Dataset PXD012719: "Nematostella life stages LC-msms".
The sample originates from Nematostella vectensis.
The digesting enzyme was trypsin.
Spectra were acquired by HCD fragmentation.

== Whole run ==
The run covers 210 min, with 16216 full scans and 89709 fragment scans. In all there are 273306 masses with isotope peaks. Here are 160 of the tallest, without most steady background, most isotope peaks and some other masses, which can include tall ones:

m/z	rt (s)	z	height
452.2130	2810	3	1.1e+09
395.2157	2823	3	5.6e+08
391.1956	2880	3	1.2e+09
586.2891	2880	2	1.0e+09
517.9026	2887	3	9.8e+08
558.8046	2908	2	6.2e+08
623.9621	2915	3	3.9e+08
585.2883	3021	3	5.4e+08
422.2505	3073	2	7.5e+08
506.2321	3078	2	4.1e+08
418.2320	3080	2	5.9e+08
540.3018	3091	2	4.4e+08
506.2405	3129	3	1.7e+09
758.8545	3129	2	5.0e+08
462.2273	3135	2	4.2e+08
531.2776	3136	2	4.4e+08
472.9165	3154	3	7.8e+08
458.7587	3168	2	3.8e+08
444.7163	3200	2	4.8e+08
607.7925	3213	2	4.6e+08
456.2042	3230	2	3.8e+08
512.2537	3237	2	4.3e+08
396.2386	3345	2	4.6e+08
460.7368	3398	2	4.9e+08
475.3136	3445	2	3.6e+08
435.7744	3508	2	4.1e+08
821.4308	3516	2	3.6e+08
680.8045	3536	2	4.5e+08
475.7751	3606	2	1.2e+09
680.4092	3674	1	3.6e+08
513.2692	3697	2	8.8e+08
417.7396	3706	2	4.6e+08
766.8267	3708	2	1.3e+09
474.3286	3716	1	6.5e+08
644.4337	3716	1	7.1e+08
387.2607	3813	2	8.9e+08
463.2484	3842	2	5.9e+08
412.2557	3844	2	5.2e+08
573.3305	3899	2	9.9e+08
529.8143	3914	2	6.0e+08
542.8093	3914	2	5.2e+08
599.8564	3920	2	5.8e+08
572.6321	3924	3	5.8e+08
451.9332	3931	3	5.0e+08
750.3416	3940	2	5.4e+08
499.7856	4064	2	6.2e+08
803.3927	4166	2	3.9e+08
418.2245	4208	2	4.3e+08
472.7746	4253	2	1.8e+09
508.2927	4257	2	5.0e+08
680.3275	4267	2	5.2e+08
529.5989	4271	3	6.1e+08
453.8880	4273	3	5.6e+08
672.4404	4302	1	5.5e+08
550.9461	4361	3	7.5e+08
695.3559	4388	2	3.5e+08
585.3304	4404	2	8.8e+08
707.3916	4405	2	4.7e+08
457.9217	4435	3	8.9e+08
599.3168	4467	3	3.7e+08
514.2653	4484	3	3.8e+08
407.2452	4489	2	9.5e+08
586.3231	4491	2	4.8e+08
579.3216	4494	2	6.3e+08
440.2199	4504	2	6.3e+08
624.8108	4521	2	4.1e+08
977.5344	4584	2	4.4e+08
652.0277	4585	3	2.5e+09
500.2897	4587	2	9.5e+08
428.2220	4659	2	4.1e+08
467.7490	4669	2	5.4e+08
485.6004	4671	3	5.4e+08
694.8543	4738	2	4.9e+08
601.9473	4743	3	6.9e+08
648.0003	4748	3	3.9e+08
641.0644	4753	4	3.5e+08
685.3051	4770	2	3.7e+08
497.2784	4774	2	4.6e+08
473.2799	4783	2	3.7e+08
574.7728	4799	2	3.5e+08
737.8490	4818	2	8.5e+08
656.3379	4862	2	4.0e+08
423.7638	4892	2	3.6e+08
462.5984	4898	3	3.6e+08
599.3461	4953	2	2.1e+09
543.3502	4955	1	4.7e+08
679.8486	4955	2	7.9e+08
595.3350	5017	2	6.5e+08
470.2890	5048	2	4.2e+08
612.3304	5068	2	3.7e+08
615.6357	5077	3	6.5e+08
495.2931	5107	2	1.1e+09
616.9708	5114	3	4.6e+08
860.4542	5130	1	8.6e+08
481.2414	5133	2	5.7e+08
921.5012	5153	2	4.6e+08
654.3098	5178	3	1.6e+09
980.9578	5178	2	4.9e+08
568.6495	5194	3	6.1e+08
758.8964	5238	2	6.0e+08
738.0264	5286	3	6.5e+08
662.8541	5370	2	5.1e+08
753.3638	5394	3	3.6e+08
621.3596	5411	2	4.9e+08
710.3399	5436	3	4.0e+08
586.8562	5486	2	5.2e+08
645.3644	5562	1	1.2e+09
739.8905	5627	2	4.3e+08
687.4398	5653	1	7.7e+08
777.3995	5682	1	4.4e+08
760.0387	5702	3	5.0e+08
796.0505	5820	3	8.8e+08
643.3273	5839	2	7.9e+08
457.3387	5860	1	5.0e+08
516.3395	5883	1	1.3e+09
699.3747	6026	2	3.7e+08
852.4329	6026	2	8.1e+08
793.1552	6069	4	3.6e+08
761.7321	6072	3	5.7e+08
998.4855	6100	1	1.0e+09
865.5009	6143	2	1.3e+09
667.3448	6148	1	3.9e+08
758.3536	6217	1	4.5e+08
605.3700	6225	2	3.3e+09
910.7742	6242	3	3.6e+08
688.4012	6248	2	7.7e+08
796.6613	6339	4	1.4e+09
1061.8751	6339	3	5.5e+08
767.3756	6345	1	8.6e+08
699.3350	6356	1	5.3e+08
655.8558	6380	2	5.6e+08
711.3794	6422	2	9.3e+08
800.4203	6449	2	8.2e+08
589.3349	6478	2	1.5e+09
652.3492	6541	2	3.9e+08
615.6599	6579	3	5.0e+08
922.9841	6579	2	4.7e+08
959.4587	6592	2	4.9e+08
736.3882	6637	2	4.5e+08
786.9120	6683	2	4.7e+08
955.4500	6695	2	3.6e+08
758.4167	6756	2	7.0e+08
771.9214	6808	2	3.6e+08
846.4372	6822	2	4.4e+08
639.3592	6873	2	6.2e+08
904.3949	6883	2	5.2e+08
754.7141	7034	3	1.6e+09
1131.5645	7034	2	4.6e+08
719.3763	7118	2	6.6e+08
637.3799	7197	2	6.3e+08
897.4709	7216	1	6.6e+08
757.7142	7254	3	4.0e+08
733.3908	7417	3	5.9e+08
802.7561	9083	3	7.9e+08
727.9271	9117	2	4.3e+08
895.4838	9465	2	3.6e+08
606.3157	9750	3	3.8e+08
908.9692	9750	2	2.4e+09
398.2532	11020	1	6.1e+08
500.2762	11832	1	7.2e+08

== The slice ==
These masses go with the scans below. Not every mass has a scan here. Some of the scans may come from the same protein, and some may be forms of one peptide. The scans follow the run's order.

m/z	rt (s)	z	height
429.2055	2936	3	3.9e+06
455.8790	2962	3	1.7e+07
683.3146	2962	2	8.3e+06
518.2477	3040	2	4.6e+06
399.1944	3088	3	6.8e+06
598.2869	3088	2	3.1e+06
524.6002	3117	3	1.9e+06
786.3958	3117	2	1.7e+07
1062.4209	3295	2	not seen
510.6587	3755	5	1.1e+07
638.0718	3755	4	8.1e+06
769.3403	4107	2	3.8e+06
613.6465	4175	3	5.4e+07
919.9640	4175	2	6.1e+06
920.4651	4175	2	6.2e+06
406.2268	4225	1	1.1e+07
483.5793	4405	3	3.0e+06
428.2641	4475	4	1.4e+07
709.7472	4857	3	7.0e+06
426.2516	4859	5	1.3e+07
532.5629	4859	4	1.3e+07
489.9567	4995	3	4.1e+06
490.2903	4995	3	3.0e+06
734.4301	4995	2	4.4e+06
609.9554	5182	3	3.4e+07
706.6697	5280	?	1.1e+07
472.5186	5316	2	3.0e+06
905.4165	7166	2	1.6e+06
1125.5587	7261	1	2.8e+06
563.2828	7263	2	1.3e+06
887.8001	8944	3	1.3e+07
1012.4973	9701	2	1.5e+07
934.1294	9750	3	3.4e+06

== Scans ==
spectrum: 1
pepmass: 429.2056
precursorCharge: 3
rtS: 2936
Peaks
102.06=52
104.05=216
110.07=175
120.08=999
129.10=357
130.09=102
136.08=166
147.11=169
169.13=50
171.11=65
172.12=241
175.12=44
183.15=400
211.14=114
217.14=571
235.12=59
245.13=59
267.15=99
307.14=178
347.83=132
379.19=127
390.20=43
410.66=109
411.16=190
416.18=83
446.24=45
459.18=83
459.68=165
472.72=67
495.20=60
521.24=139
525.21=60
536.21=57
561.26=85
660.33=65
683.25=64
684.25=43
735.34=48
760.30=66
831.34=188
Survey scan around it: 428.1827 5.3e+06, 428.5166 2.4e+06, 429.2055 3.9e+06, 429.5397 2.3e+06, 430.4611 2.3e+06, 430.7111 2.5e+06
Peptide: MLPIASHNDC[Carbamidomethyl]K, 99%
From: Peptidase S1 domain-containing protein (NEMVEDRAFT_v1g124772, A7SNF5)
Identified fragments:
104.05,imm. M
110.07,imm. H
129.10,y1-18
130.09,y1-17
147.11,y1
217.14,a2
245.13,b2
307.14,y2
347.83,y9^3
416.18,y7^2
472.72,y8^2
521.24,y9^2
536.21,y4
760.30,y6
831.34,y7

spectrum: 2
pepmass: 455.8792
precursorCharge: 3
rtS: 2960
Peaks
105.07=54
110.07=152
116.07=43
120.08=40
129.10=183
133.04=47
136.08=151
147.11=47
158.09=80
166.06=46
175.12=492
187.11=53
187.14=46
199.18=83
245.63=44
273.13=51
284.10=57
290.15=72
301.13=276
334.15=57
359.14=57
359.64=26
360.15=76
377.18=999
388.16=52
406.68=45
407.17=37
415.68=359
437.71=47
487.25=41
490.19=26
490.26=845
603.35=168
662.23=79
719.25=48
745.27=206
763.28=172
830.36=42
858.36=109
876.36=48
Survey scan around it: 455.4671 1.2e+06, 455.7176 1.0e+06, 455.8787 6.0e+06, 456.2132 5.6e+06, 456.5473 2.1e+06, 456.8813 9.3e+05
Peptide: YHSC[Carbamidomethyl]GGTLISDR, 99%
From: Peptidase S1 domain-containing protein (NEMVEDRAFT_v1g124772, A7SNF5)
Identified fragments:
110.07,imm. H
133.04,imm. C(cam)
136.08,imm. Y
158.09,y1-17
175.12,y1
245.63,y4^2
273.13,a2
290.15,y2
301.13,b2
360.15,y3-17
377.18,y3
388.16,b3
490.26,y4
603.35,y5
662.23,b6
745.27,b7-18
763.28,b7
858.36,b8-18
876.36,b8

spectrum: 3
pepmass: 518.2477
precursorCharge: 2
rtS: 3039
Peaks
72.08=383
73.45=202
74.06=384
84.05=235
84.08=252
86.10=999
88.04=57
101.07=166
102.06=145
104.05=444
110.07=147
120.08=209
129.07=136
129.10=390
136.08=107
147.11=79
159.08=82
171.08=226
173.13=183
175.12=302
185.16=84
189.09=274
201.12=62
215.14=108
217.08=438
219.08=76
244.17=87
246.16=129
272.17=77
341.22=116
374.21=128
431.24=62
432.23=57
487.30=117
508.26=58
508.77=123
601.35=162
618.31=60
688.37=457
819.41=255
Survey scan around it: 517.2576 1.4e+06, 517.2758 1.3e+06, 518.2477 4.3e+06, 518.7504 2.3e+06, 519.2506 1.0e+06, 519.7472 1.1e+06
Peptide: TDQQQYPR, 30%
From: Uncharacterized protein (NEMVEDRAFT_v1g244574, A7SDW4), if the peptide is right
Identified fragments:
74.06,a1
84.05,imm. Q-17
88.04,imm. D
101.07,imm. Q
136.08,imm. Y
175.12,y1
189.09,a2
217.08,b2
272.17,y2
819.41,y6

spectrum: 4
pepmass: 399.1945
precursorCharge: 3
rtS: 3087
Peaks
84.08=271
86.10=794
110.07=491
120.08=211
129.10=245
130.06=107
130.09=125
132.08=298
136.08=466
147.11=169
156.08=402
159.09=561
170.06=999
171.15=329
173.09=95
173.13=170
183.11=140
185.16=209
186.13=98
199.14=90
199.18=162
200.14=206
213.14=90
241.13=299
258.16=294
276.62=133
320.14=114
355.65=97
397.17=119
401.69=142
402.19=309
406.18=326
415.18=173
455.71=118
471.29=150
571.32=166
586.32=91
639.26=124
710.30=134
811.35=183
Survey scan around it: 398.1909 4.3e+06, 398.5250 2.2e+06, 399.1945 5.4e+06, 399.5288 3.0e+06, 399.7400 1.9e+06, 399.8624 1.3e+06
Peptide: WVVTASHC[Carbamidomethyl]VH, 99%
From: Peptidase S1 domain-containing protein (NEMVEDRAFT_v1g124772, A7SNF5)
Identified fragments:
110.07,imm. H
156.08,y1
159.09,imm. W
258.16,a2
276.62,y4^2
320.14,y5^2
355.65,y6^2
397.17,y7-18^2
406.18,y7^2
415.18,y3
455.71,y8^2
639.26,y5
710.30,y6
811.35,y7

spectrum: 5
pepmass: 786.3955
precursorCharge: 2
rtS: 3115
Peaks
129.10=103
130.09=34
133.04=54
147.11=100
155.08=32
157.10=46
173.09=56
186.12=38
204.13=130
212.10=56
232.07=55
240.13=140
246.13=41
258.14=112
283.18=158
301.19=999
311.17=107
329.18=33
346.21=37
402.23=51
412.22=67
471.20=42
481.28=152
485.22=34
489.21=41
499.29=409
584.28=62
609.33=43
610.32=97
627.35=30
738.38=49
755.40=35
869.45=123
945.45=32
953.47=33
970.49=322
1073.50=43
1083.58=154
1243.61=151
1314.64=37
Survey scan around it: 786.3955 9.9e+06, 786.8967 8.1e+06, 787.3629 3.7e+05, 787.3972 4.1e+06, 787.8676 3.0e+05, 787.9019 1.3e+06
Peptide: VGTAC[Carbamidomethyl]LTNQQPTPGK, 99%
From: Peptidase S1 domain-containing protein (NEMVEDRAFT_v1g124772, A7SNF5)
Identified fragments:
129.10,a2
130.09,y1-17
133.04,imm. C(cam)
147.11,y1
155.08,internal PG
157.10,b2
173.09,internal TA
186.12,y2-18
204.13,y2
232.07,internal AC[Carbamidomethyl]
240.13,b3-18
258.14,b3
283.18,y3-18
301.19,y3
311.17,b4-18
329.18,b4
402.23,y4
471.20,b5-18
481.28,y5-18
489.21,b5
499.29,y5
584.28,b6-18
609.33,y6-18
610.32,y6-17
627.35,y6
738.38,y7-17
755.40,y7
869.45,y8
945.45,b9
953.47,y9-17
970.49,y9
1073.50,b10
1083.58,y10
1243.61,y11
1314.64,y12

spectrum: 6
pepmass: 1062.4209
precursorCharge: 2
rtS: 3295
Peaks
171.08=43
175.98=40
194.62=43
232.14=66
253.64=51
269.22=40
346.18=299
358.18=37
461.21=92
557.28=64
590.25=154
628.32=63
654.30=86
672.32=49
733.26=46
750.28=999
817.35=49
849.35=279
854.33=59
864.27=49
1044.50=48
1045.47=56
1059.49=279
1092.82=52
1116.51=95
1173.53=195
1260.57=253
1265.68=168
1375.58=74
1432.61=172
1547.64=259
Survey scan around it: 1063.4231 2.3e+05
Peptide: SGASGGC[Carbamidomethyl]N[Deamidated]GDSGGPLVC[Carbamidomethyl]EDNGR, 99%
From: Peptidase S1 domain-containing protein (NEMVEDRAFT_v1g124772, A7SNF5)
Identified fragments:
232.14,y2
346.18,y3
461.21,y4
590.25,y5
733.26,y6-17
750.28,y6
849.35,y7
854.33,y16^2
864.27,b10
1059.49,y9
1116.51,y10
1173.53,y11
1260.57,y12
1375.58,y13
1432.61,y14
1547.64,y15

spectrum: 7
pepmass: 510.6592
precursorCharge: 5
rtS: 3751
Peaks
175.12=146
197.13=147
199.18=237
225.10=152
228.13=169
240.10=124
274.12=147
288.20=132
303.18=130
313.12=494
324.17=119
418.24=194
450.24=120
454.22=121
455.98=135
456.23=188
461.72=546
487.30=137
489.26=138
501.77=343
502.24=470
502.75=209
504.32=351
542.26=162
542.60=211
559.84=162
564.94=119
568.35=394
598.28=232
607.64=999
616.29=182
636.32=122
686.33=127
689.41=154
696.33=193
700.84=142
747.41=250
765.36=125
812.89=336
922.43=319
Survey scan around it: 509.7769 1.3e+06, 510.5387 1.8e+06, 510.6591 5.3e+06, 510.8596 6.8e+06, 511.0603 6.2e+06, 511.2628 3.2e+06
Peptide: TAVQESIPVSHVIEHPEYDDRK, 90%
From: Peptidase S1 domain-containing protein (NEMVEDRAFT_v1g124772, A7SNF5)
Identified fragments:
324.17,internal VSH
418.24,y3
461.72,y7^2
542.26,y13^3
542.60,y13^3 isotope
598.28,b6-18
607.64,y15^3
616.29,b6
696.33,y5
700.84,y11^2
812.89,y13^2
922.43,y7

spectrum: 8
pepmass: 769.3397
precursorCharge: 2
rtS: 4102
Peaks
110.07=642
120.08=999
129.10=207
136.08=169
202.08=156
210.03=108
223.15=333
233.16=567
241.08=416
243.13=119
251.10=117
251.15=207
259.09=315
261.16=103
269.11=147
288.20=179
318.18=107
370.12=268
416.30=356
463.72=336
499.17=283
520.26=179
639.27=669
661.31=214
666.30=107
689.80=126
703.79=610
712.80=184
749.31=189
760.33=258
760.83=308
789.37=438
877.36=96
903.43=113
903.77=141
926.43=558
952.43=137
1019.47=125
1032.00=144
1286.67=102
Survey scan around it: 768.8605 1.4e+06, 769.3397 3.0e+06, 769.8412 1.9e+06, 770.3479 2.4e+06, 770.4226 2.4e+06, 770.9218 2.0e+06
Peptide: no peptide assigned

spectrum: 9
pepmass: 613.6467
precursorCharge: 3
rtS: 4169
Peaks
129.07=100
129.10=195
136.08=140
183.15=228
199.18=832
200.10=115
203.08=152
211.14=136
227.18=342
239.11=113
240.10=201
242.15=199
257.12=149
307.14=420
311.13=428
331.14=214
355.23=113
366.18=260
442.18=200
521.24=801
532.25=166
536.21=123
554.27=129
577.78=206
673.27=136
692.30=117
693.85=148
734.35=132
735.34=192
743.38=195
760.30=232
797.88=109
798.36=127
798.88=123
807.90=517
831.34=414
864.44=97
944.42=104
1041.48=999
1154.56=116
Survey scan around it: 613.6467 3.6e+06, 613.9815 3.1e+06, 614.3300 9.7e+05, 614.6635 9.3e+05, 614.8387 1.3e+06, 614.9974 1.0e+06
Compared with scan 1, this peptide measures about 553.32 Da heavier. Recurring here: that scan's y2, y4, y6, y7 and y9^2.
Peptide: ILQQAMLPIASHNDC[Carbamidomethyl]K, 99%
From: Peptidase S1 domain-containing protein (NEMVEDRAFT_v1g124772, A7SNF5)
Identified fragments:
129.10,y1-18
183.15,internal LP-28
199.18,a2
200.10,internal QA
203.08,internal AM
211.14,internal LP
227.18,b2
242.15,internal LQ
257.12,internal QQ
307.14,y2
331.14,internal QAM
355.23,b3
521.24,y9^2
536.21,y4
577.78,y10^2
673.27,y5
734.35,y13-17^2
760.30,y6
797.88,y14-18^2
798.36,y14-17^2
831.34,y7
944.42,y8
1041.48,y9
1154.56,y10

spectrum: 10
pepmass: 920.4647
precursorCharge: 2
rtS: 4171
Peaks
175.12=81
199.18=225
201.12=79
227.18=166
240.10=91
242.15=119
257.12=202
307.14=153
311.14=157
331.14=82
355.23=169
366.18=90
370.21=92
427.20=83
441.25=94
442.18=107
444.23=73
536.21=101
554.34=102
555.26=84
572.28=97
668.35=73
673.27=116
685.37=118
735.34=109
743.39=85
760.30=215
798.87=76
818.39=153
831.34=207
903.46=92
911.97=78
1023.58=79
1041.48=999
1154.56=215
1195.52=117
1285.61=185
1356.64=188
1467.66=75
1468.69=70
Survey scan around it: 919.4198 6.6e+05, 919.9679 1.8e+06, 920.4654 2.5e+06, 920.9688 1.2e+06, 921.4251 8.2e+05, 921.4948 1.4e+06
Peptide: ILQQAMLPIASHNDC[Carbamidomethyl]K with an M+1 precursor, 99%
From: Peptidase S1 domain-containing protein (NEMVEDRAFT_v1g124772, A7SNF5)
Identified fragments:
199.18,a2
227.18,b2
242.15,internal LQ
257.12,internal QQ
307.14,y2
331.14,internal QAM
355.23,b3
370.21,internal LQQ
441.25,internal LQQA
444.23,internal QAML
536.21,y4
668.35,b6-17
673.27,y5
685.37,b6
760.30,y6
831.34,y7
1041.48,y9
1154.56,y10
1285.61,y11
1356.64,y12
1467.66,y13-17

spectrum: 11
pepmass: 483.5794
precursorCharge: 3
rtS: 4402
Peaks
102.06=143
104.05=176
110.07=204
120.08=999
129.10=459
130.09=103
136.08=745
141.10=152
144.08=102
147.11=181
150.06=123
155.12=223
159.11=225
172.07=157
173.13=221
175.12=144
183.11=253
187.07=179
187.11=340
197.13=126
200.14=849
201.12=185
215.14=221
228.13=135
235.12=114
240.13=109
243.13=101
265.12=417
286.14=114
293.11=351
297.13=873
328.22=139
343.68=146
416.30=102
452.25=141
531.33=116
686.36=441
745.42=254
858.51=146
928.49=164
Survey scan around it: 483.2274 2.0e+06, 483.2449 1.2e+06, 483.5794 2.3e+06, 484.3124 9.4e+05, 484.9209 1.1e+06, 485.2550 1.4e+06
Peptide: NIYEIEPHFGTK with an M+1 precursor, 90%
From: alpha-amylase (NEMVEDRAFT_v1g244710, A7SEK4)
Identified fragments:
102.06,imm. E
110.07,imm. H
120.08,imm. F
129.10,y1-18
130.09,y1-17
136.08,imm. Y
147.11,y1
200.14,a2
228.13,b2
343.68,y6^2
452.25,y4
686.36,y6
928.49,y8

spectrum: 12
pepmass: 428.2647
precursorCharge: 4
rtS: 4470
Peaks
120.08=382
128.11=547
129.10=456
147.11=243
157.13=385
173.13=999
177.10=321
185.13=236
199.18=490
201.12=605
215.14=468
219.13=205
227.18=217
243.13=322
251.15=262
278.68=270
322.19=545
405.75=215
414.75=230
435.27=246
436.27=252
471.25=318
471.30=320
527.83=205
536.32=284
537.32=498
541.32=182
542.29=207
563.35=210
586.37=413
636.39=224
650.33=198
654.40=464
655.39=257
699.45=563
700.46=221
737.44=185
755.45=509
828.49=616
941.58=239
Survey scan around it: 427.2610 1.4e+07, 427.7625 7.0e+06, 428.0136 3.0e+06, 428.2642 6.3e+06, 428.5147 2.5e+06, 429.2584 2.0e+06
Peptide: IKNDIALLELSRPVK with an M+1 precursor, 99%
From: Peptidase S1 domain-containing protein (NEMVEDRAFT_v1g124772, A7SNF5)
Identified fragments:
129.10,y1-18
147.11,y1
405.75,y7-18^2
414.75,y7^2
471.25,b4
471.30,y8^2
527.83,y9^2
563.35,y10^2
586.37,y5
699.45,y6
828.49,y7
941.58,y8

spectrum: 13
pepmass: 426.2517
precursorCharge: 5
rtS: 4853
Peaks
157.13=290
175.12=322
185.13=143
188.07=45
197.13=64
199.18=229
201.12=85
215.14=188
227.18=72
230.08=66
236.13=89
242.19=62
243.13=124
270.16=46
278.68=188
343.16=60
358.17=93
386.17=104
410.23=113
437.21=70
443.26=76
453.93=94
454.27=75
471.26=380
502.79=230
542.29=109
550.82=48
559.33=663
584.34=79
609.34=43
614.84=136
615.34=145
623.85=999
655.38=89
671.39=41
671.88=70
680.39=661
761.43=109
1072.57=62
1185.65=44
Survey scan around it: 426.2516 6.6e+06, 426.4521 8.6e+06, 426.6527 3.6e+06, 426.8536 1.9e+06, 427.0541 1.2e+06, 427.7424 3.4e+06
Peptide: IKNDIALLELSRPVKFDR, 99%
From: Peptidase S1 domain-containing protein (NEMVEDRAFT_v1g124772, A7SNF5)
Identified fragments:
157.13,internal IA-28
175.12,y1
185.13,internal IA
197.13,internal PV
199.18,internal LL-28
201.12,internal LS
215.14,internal LE-28
227.18,internal LL
230.08,internal ND
236.13,b4^2
242.19,b2
243.13,internal LE
343.16,internal NDI
358.17,internal KND
437.21,y3
443.26,a4
453.93,y11^3
471.26,b4
502.79,y8^2
550.82,y9-17^2
559.33,y9^2
584.34,b5
614.84,y10-18^2
615.34,y10-17^2
623.85,y10^2
655.38,b6
671.39,y11-18^2
671.88,y11-17^2
680.39,y11^2
761.43,y6

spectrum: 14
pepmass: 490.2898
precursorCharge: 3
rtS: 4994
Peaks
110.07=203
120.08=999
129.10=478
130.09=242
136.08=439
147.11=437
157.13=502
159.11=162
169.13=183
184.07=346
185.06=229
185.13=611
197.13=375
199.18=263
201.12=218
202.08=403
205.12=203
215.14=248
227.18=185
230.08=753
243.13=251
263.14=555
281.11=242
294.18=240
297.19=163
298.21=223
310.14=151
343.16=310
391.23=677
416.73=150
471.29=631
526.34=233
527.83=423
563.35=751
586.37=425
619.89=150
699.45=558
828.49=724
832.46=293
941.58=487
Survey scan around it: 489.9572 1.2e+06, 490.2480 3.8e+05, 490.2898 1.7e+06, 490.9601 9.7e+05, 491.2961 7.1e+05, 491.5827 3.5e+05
Peptide: NDIALLELSRPVK with an M+1 precursor, 99%
From: Peptidase S1 domain-containing protein (NEMVEDRAFT_v1g124772, A7SNF5)
Identified fragments:
129.10,y1-18
130.09,y1-17
147.11,y1
157.13,internal IA-28
169.13,internal PV-28
185.13,internal IA
197.13,internal PV
199.18,internal LL-28
201.12,internal LS
202.08,a2
215.14,internal LE-28
227.18,internal LL
230.08,b2
243.13,internal LE
298.21,internal IAL
343.16,b3
471.29,y8^2
527.83,y9^2
563.35,y10^2
586.37,y5
619.89,y11^2
699.45,y6
828.49,y7
941.58,y8

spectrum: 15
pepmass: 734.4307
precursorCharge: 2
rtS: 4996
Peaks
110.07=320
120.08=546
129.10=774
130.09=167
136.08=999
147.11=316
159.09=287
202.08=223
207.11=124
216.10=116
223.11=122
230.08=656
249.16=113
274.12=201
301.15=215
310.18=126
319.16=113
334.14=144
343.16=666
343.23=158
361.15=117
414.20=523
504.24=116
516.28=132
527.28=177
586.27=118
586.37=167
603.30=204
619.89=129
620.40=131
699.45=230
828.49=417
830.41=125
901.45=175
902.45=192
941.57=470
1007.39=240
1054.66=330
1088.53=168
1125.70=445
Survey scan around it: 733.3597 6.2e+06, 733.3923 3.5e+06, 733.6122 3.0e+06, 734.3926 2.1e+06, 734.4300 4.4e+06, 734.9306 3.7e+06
Peptide: NDIALLELSRPVK, 99%
From: Peptidase S1 domain-containing protein (NEMVEDRAFT_v1g124772, A7SNF5)
Identified fragments:
129.10,y1-18
130.09,y1-17
147.11,y1
202.08,a2
230.08,b2
343.16,b3
343.23,y3
414.20,b4
527.28,b5
586.37,y5
619.89,y11^2
620.40,y11^2 isotope
699.45,y6
828.49,y7
941.57,y8
1054.66,y9
1125.70,y10

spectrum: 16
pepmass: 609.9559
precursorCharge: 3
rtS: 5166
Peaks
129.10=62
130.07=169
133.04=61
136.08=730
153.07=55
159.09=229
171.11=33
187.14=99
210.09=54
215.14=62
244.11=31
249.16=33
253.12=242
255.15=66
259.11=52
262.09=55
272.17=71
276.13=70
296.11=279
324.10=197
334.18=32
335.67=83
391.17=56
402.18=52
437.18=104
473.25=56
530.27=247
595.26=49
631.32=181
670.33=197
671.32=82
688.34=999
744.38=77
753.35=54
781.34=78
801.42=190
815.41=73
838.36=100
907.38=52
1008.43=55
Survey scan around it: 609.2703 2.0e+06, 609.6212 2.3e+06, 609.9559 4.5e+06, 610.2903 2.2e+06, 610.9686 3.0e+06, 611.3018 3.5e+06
Peptide: C[Carbamidomethyl]YITGWGSTIGTGNSPR with an M+1 precursor, 99%
From: Peptidase S1 domain-containing protein (NEMVEDRAFT_v1g124772, A7SNF5)
Identified fragments:
133.04,a1
136.08,imm. Y
159.09,imm. W
171.11,internal IG
187.14,internal IT-28
215.14,internal IT
244.11,internal GW
255.15,y2-17
272.17,y2
296.11,a2
324.10,b2
335.67,y7-18^2
402.18,internal TGWG
437.18,b3
473.25,y4
530.27,y5
595.26,b5
631.32,y6
670.33,y7-18
671.32,y7-17
688.34,y7
781.34,b6
801.42,y8
838.36,b7
907.38,b8-18
1008.43,b9-18

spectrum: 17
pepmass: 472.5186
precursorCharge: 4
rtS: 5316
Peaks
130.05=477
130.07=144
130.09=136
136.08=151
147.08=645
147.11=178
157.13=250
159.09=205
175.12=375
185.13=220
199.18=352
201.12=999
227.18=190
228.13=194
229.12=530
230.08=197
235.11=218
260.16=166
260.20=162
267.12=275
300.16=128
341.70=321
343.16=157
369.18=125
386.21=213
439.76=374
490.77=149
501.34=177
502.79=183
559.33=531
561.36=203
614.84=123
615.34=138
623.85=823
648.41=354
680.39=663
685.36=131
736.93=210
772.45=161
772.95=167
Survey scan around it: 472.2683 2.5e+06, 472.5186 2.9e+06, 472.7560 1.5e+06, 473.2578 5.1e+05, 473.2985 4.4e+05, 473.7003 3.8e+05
Peptide: NDIALLELSRPVKFDR with an M+1 precursor, 99%
From: Peptidase S1 domain-containing protein (NEMVEDRAFT_v1g124772, A7SNF5)
Identified fragments:
175.12,y1
230.08,b2
300.16,internal DIA
343.16,b3
502.79,y8^2
559.33,y9^2
614.84,y10-18^2
615.34,y10-17^2
623.85,y10^2
680.39,y11^2
736.93,y12^2
772.45,y13^2
772.95,y13^2 isotope

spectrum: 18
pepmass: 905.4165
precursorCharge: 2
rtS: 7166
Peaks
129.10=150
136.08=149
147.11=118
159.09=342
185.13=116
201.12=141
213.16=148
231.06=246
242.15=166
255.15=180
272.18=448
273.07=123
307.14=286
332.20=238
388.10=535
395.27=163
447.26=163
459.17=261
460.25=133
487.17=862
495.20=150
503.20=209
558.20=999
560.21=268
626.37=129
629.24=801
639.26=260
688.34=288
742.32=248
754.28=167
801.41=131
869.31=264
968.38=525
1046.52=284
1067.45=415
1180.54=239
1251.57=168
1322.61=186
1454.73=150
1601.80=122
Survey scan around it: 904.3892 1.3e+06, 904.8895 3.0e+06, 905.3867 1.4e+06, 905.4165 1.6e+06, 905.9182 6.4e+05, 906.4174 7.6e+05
Peptide: C[Pyro-carbamidomethyl]YITGWGSTIGTGNSPR, 35%
From: Peptidase S1 domain-containing protein (NEMVEDRAFT_v1g124772, A7SNF5), if the peptide is right
Identified fragments:
136.08,imm. Y
159.09,imm. W
255.15,y2-17
272.18,y2
503.20,b4-18
560.21,b5-18
688.34,y7
801.41,y8
1046.52,y11

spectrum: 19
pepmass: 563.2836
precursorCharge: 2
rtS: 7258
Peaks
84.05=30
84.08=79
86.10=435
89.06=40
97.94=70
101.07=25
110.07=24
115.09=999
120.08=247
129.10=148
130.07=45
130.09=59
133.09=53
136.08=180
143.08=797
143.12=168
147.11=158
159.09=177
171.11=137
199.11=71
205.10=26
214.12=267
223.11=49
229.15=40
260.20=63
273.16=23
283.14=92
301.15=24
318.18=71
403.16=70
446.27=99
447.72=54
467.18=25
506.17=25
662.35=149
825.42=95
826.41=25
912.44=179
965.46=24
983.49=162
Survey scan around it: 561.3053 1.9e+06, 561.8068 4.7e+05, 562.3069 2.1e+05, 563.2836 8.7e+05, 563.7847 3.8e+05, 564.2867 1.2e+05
Peptide: [Carbamyl]-VASYTDWIK, 85%
From: Peptidase S1 domain-containing protein (NEMVEDRAFT_v1g124772, A7SNF5)
Identified fragments:
84.08,imm. K-17
86.10,imm. L/I
115.09,a1
129.10,y1-18
130.09,y1-17
136.08,imm. Y
143.08,b1
147.11,y1
159.09,imm. W
214.12,b2
260.20,y2
273.16,a3
283.14,b3-18
301.15,b3
403.16,internal TDW
446.27,y3
447.72,y7-18^2
467.18,internal SYTD
662.35,y5
825.42,y6
912.44,y7
965.46,y8-18
983.49,y8

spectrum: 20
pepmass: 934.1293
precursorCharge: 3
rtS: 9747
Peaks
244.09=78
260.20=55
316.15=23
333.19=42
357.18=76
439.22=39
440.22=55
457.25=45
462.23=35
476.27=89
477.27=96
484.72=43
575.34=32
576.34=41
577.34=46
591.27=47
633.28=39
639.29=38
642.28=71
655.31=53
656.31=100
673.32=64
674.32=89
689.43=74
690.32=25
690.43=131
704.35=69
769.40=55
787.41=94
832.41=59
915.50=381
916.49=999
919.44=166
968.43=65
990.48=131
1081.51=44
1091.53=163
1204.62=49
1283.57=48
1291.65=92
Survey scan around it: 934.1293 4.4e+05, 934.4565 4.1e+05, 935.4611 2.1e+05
Peptide: ANHMNIESAISDLLSLTASQIEEASR, 99%
From: Uncharacterized protein (NEMVEDRAFT_v1g244574, A7SDW4)
Identified fragments:
316.15,internal ISD
333.19,y3
357.18,internal NIE
462.23,y4
484.72,b9^2
591.27,y5
633.28,b12-18^2
642.28,b12^2
690.32,b13-17^2
704.35,y6
832.41,y7
919.44,y8
968.43,b9
990.48,y9
1081.51,b10
1091.53,y10
1204.62,y11
1283.57,b12
1291.65,y12

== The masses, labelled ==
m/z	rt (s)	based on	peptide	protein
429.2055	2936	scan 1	MLPIASHNDC[Carbamidomethyl]K	Peptidase S1 domain-containing protein (A7SNF5)
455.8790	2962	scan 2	YHSC[Carbamidomethyl]GGTLISDR	Peptidase S1 domain-containing protein (A7SNF5)
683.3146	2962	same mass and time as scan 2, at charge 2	YHSC[Carbamidomethyl]GGTLISDR	Peptidase S1 domain-containing protein (A7SNF5)
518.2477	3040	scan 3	TDQQQYPR (only a guess)	Uncharacterized protein (A7SDW4), if the peptide is right
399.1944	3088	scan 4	WVVTASHC[Carbamidomethyl]VH	Peptidase S1 domain-containing protein (A7SNF5)
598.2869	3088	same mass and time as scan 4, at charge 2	WVVTASHC[Carbamidomethyl]VH	Peptidase S1 domain-containing protein (A7SNF5)
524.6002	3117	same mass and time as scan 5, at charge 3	VGTAC[Carbamidomethyl]LTNQQPTPGK	Peptidase S1 domain-containing protein (A7SNF5)
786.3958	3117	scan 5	VGTAC[Carbamidomethyl]LTNQQPTPGK	Peptidase S1 domain-containing protein (A7SNF5)
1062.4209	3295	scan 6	SGASGGC[Carbamidomethyl]N[Deamidated]GDSGGPLVC[Carbamidomethyl]EDNGR	Peptidase S1 domain-containing protein (A7SNF5)
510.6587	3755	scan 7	TAVQESIPVSHVIEHPEYDDRK	Peptidase S1 domain-containing protein (A7SNF5)
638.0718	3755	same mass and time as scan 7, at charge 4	TAVQESIPVSHVIEHPEYDDRK	Peptidase S1 domain-containing protein (A7SNF5)
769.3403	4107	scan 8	unlabelled	-
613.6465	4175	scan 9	ILQQAMLPIASHNDC[Carbamidomethyl]K	Peptidase S1 domain-containing protein (A7SNF5)
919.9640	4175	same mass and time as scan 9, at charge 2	ILQQAMLPIASHNDC[Carbamidomethyl]K	Peptidase S1 domain-containing protein (A7SNF5)
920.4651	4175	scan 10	ILQQAMLPIASHNDC[Carbamidomethyl]K with an M+1 precursor	Peptidase S1 domain-containing protein (A7SNF5)
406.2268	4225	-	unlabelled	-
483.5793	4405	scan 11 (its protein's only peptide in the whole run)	NIYEIEPHFGTK with an M+1 precursor	alpha-amylase (A7SEK4) (rests on one peptide)
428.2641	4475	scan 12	IKNDIALLELSRPVK with an M+1 precursor	Peptidase S1 domain-containing protein (A7SNF5)
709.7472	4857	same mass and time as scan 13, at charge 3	IKNDIALLELSRPVKFDR	Peptidase S1 domain-containing protein (A7SNF5)
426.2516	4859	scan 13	IKNDIALLELSRPVKFDR	Peptidase S1 domain-containing protein (A7SNF5)
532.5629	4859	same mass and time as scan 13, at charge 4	IKNDIALLELSRPVKFDR	Peptidase S1 domain-containing protein (A7SNF5)
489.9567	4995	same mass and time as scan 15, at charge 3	NDIALLELSRPVK	Peptidase S1 domain-containing protein (A7SNF5)
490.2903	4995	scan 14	NDIALLELSRPVK with an M+1 precursor	Peptidase S1 domain-containing protein (A7SNF5)
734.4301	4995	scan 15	NDIALLELSRPVK	Peptidase S1 domain-containing protein (A7SNF5)
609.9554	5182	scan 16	C[Carbamidomethyl]YITGWGSTIGTGNSPR with an M+1 precursor	Peptidase S1 domain-containing protein (A7SNF5)
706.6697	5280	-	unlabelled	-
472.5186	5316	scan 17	NDIALLELSRPVKFDR with an M+1 precursor	Peptidase S1 domain-containing protein (A7SNF5)
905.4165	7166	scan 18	C[Pyro-carbamidomethyl]YITGWGSTIGTGNSPR (only a guess)	Peptidase S1 domain-containing protein (A7SNF5), if the peptide is right
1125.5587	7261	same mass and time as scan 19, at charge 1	[Carbamyl]-VASYTDWIK	Peptidase S1 domain-containing protein (A7SNF5)
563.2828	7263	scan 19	[Carbamyl]-VASYTDWIK	Peptidase S1 domain-containing protein (A7SNF5)
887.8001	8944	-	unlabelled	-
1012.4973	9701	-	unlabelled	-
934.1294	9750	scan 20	ANHMNIESAISDLLSLTASQIEEASR	Uncharacterized protein (A7SDW4)

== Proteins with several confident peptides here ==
- Scans 1, 2, 4, 5, 6, 7, 9, 10, 12, 13, 14, 15, 16, 17 and 19: 13 peptides of Peptidase S1 domain-containing protein (NEMVEDRAFT_v1g124772, A7SNF5). These scans cover residues 40-61, 81-120, 124-138, 140-172, 191-212 and 237-245 of its 261 residues. Scan 18 may belong here too.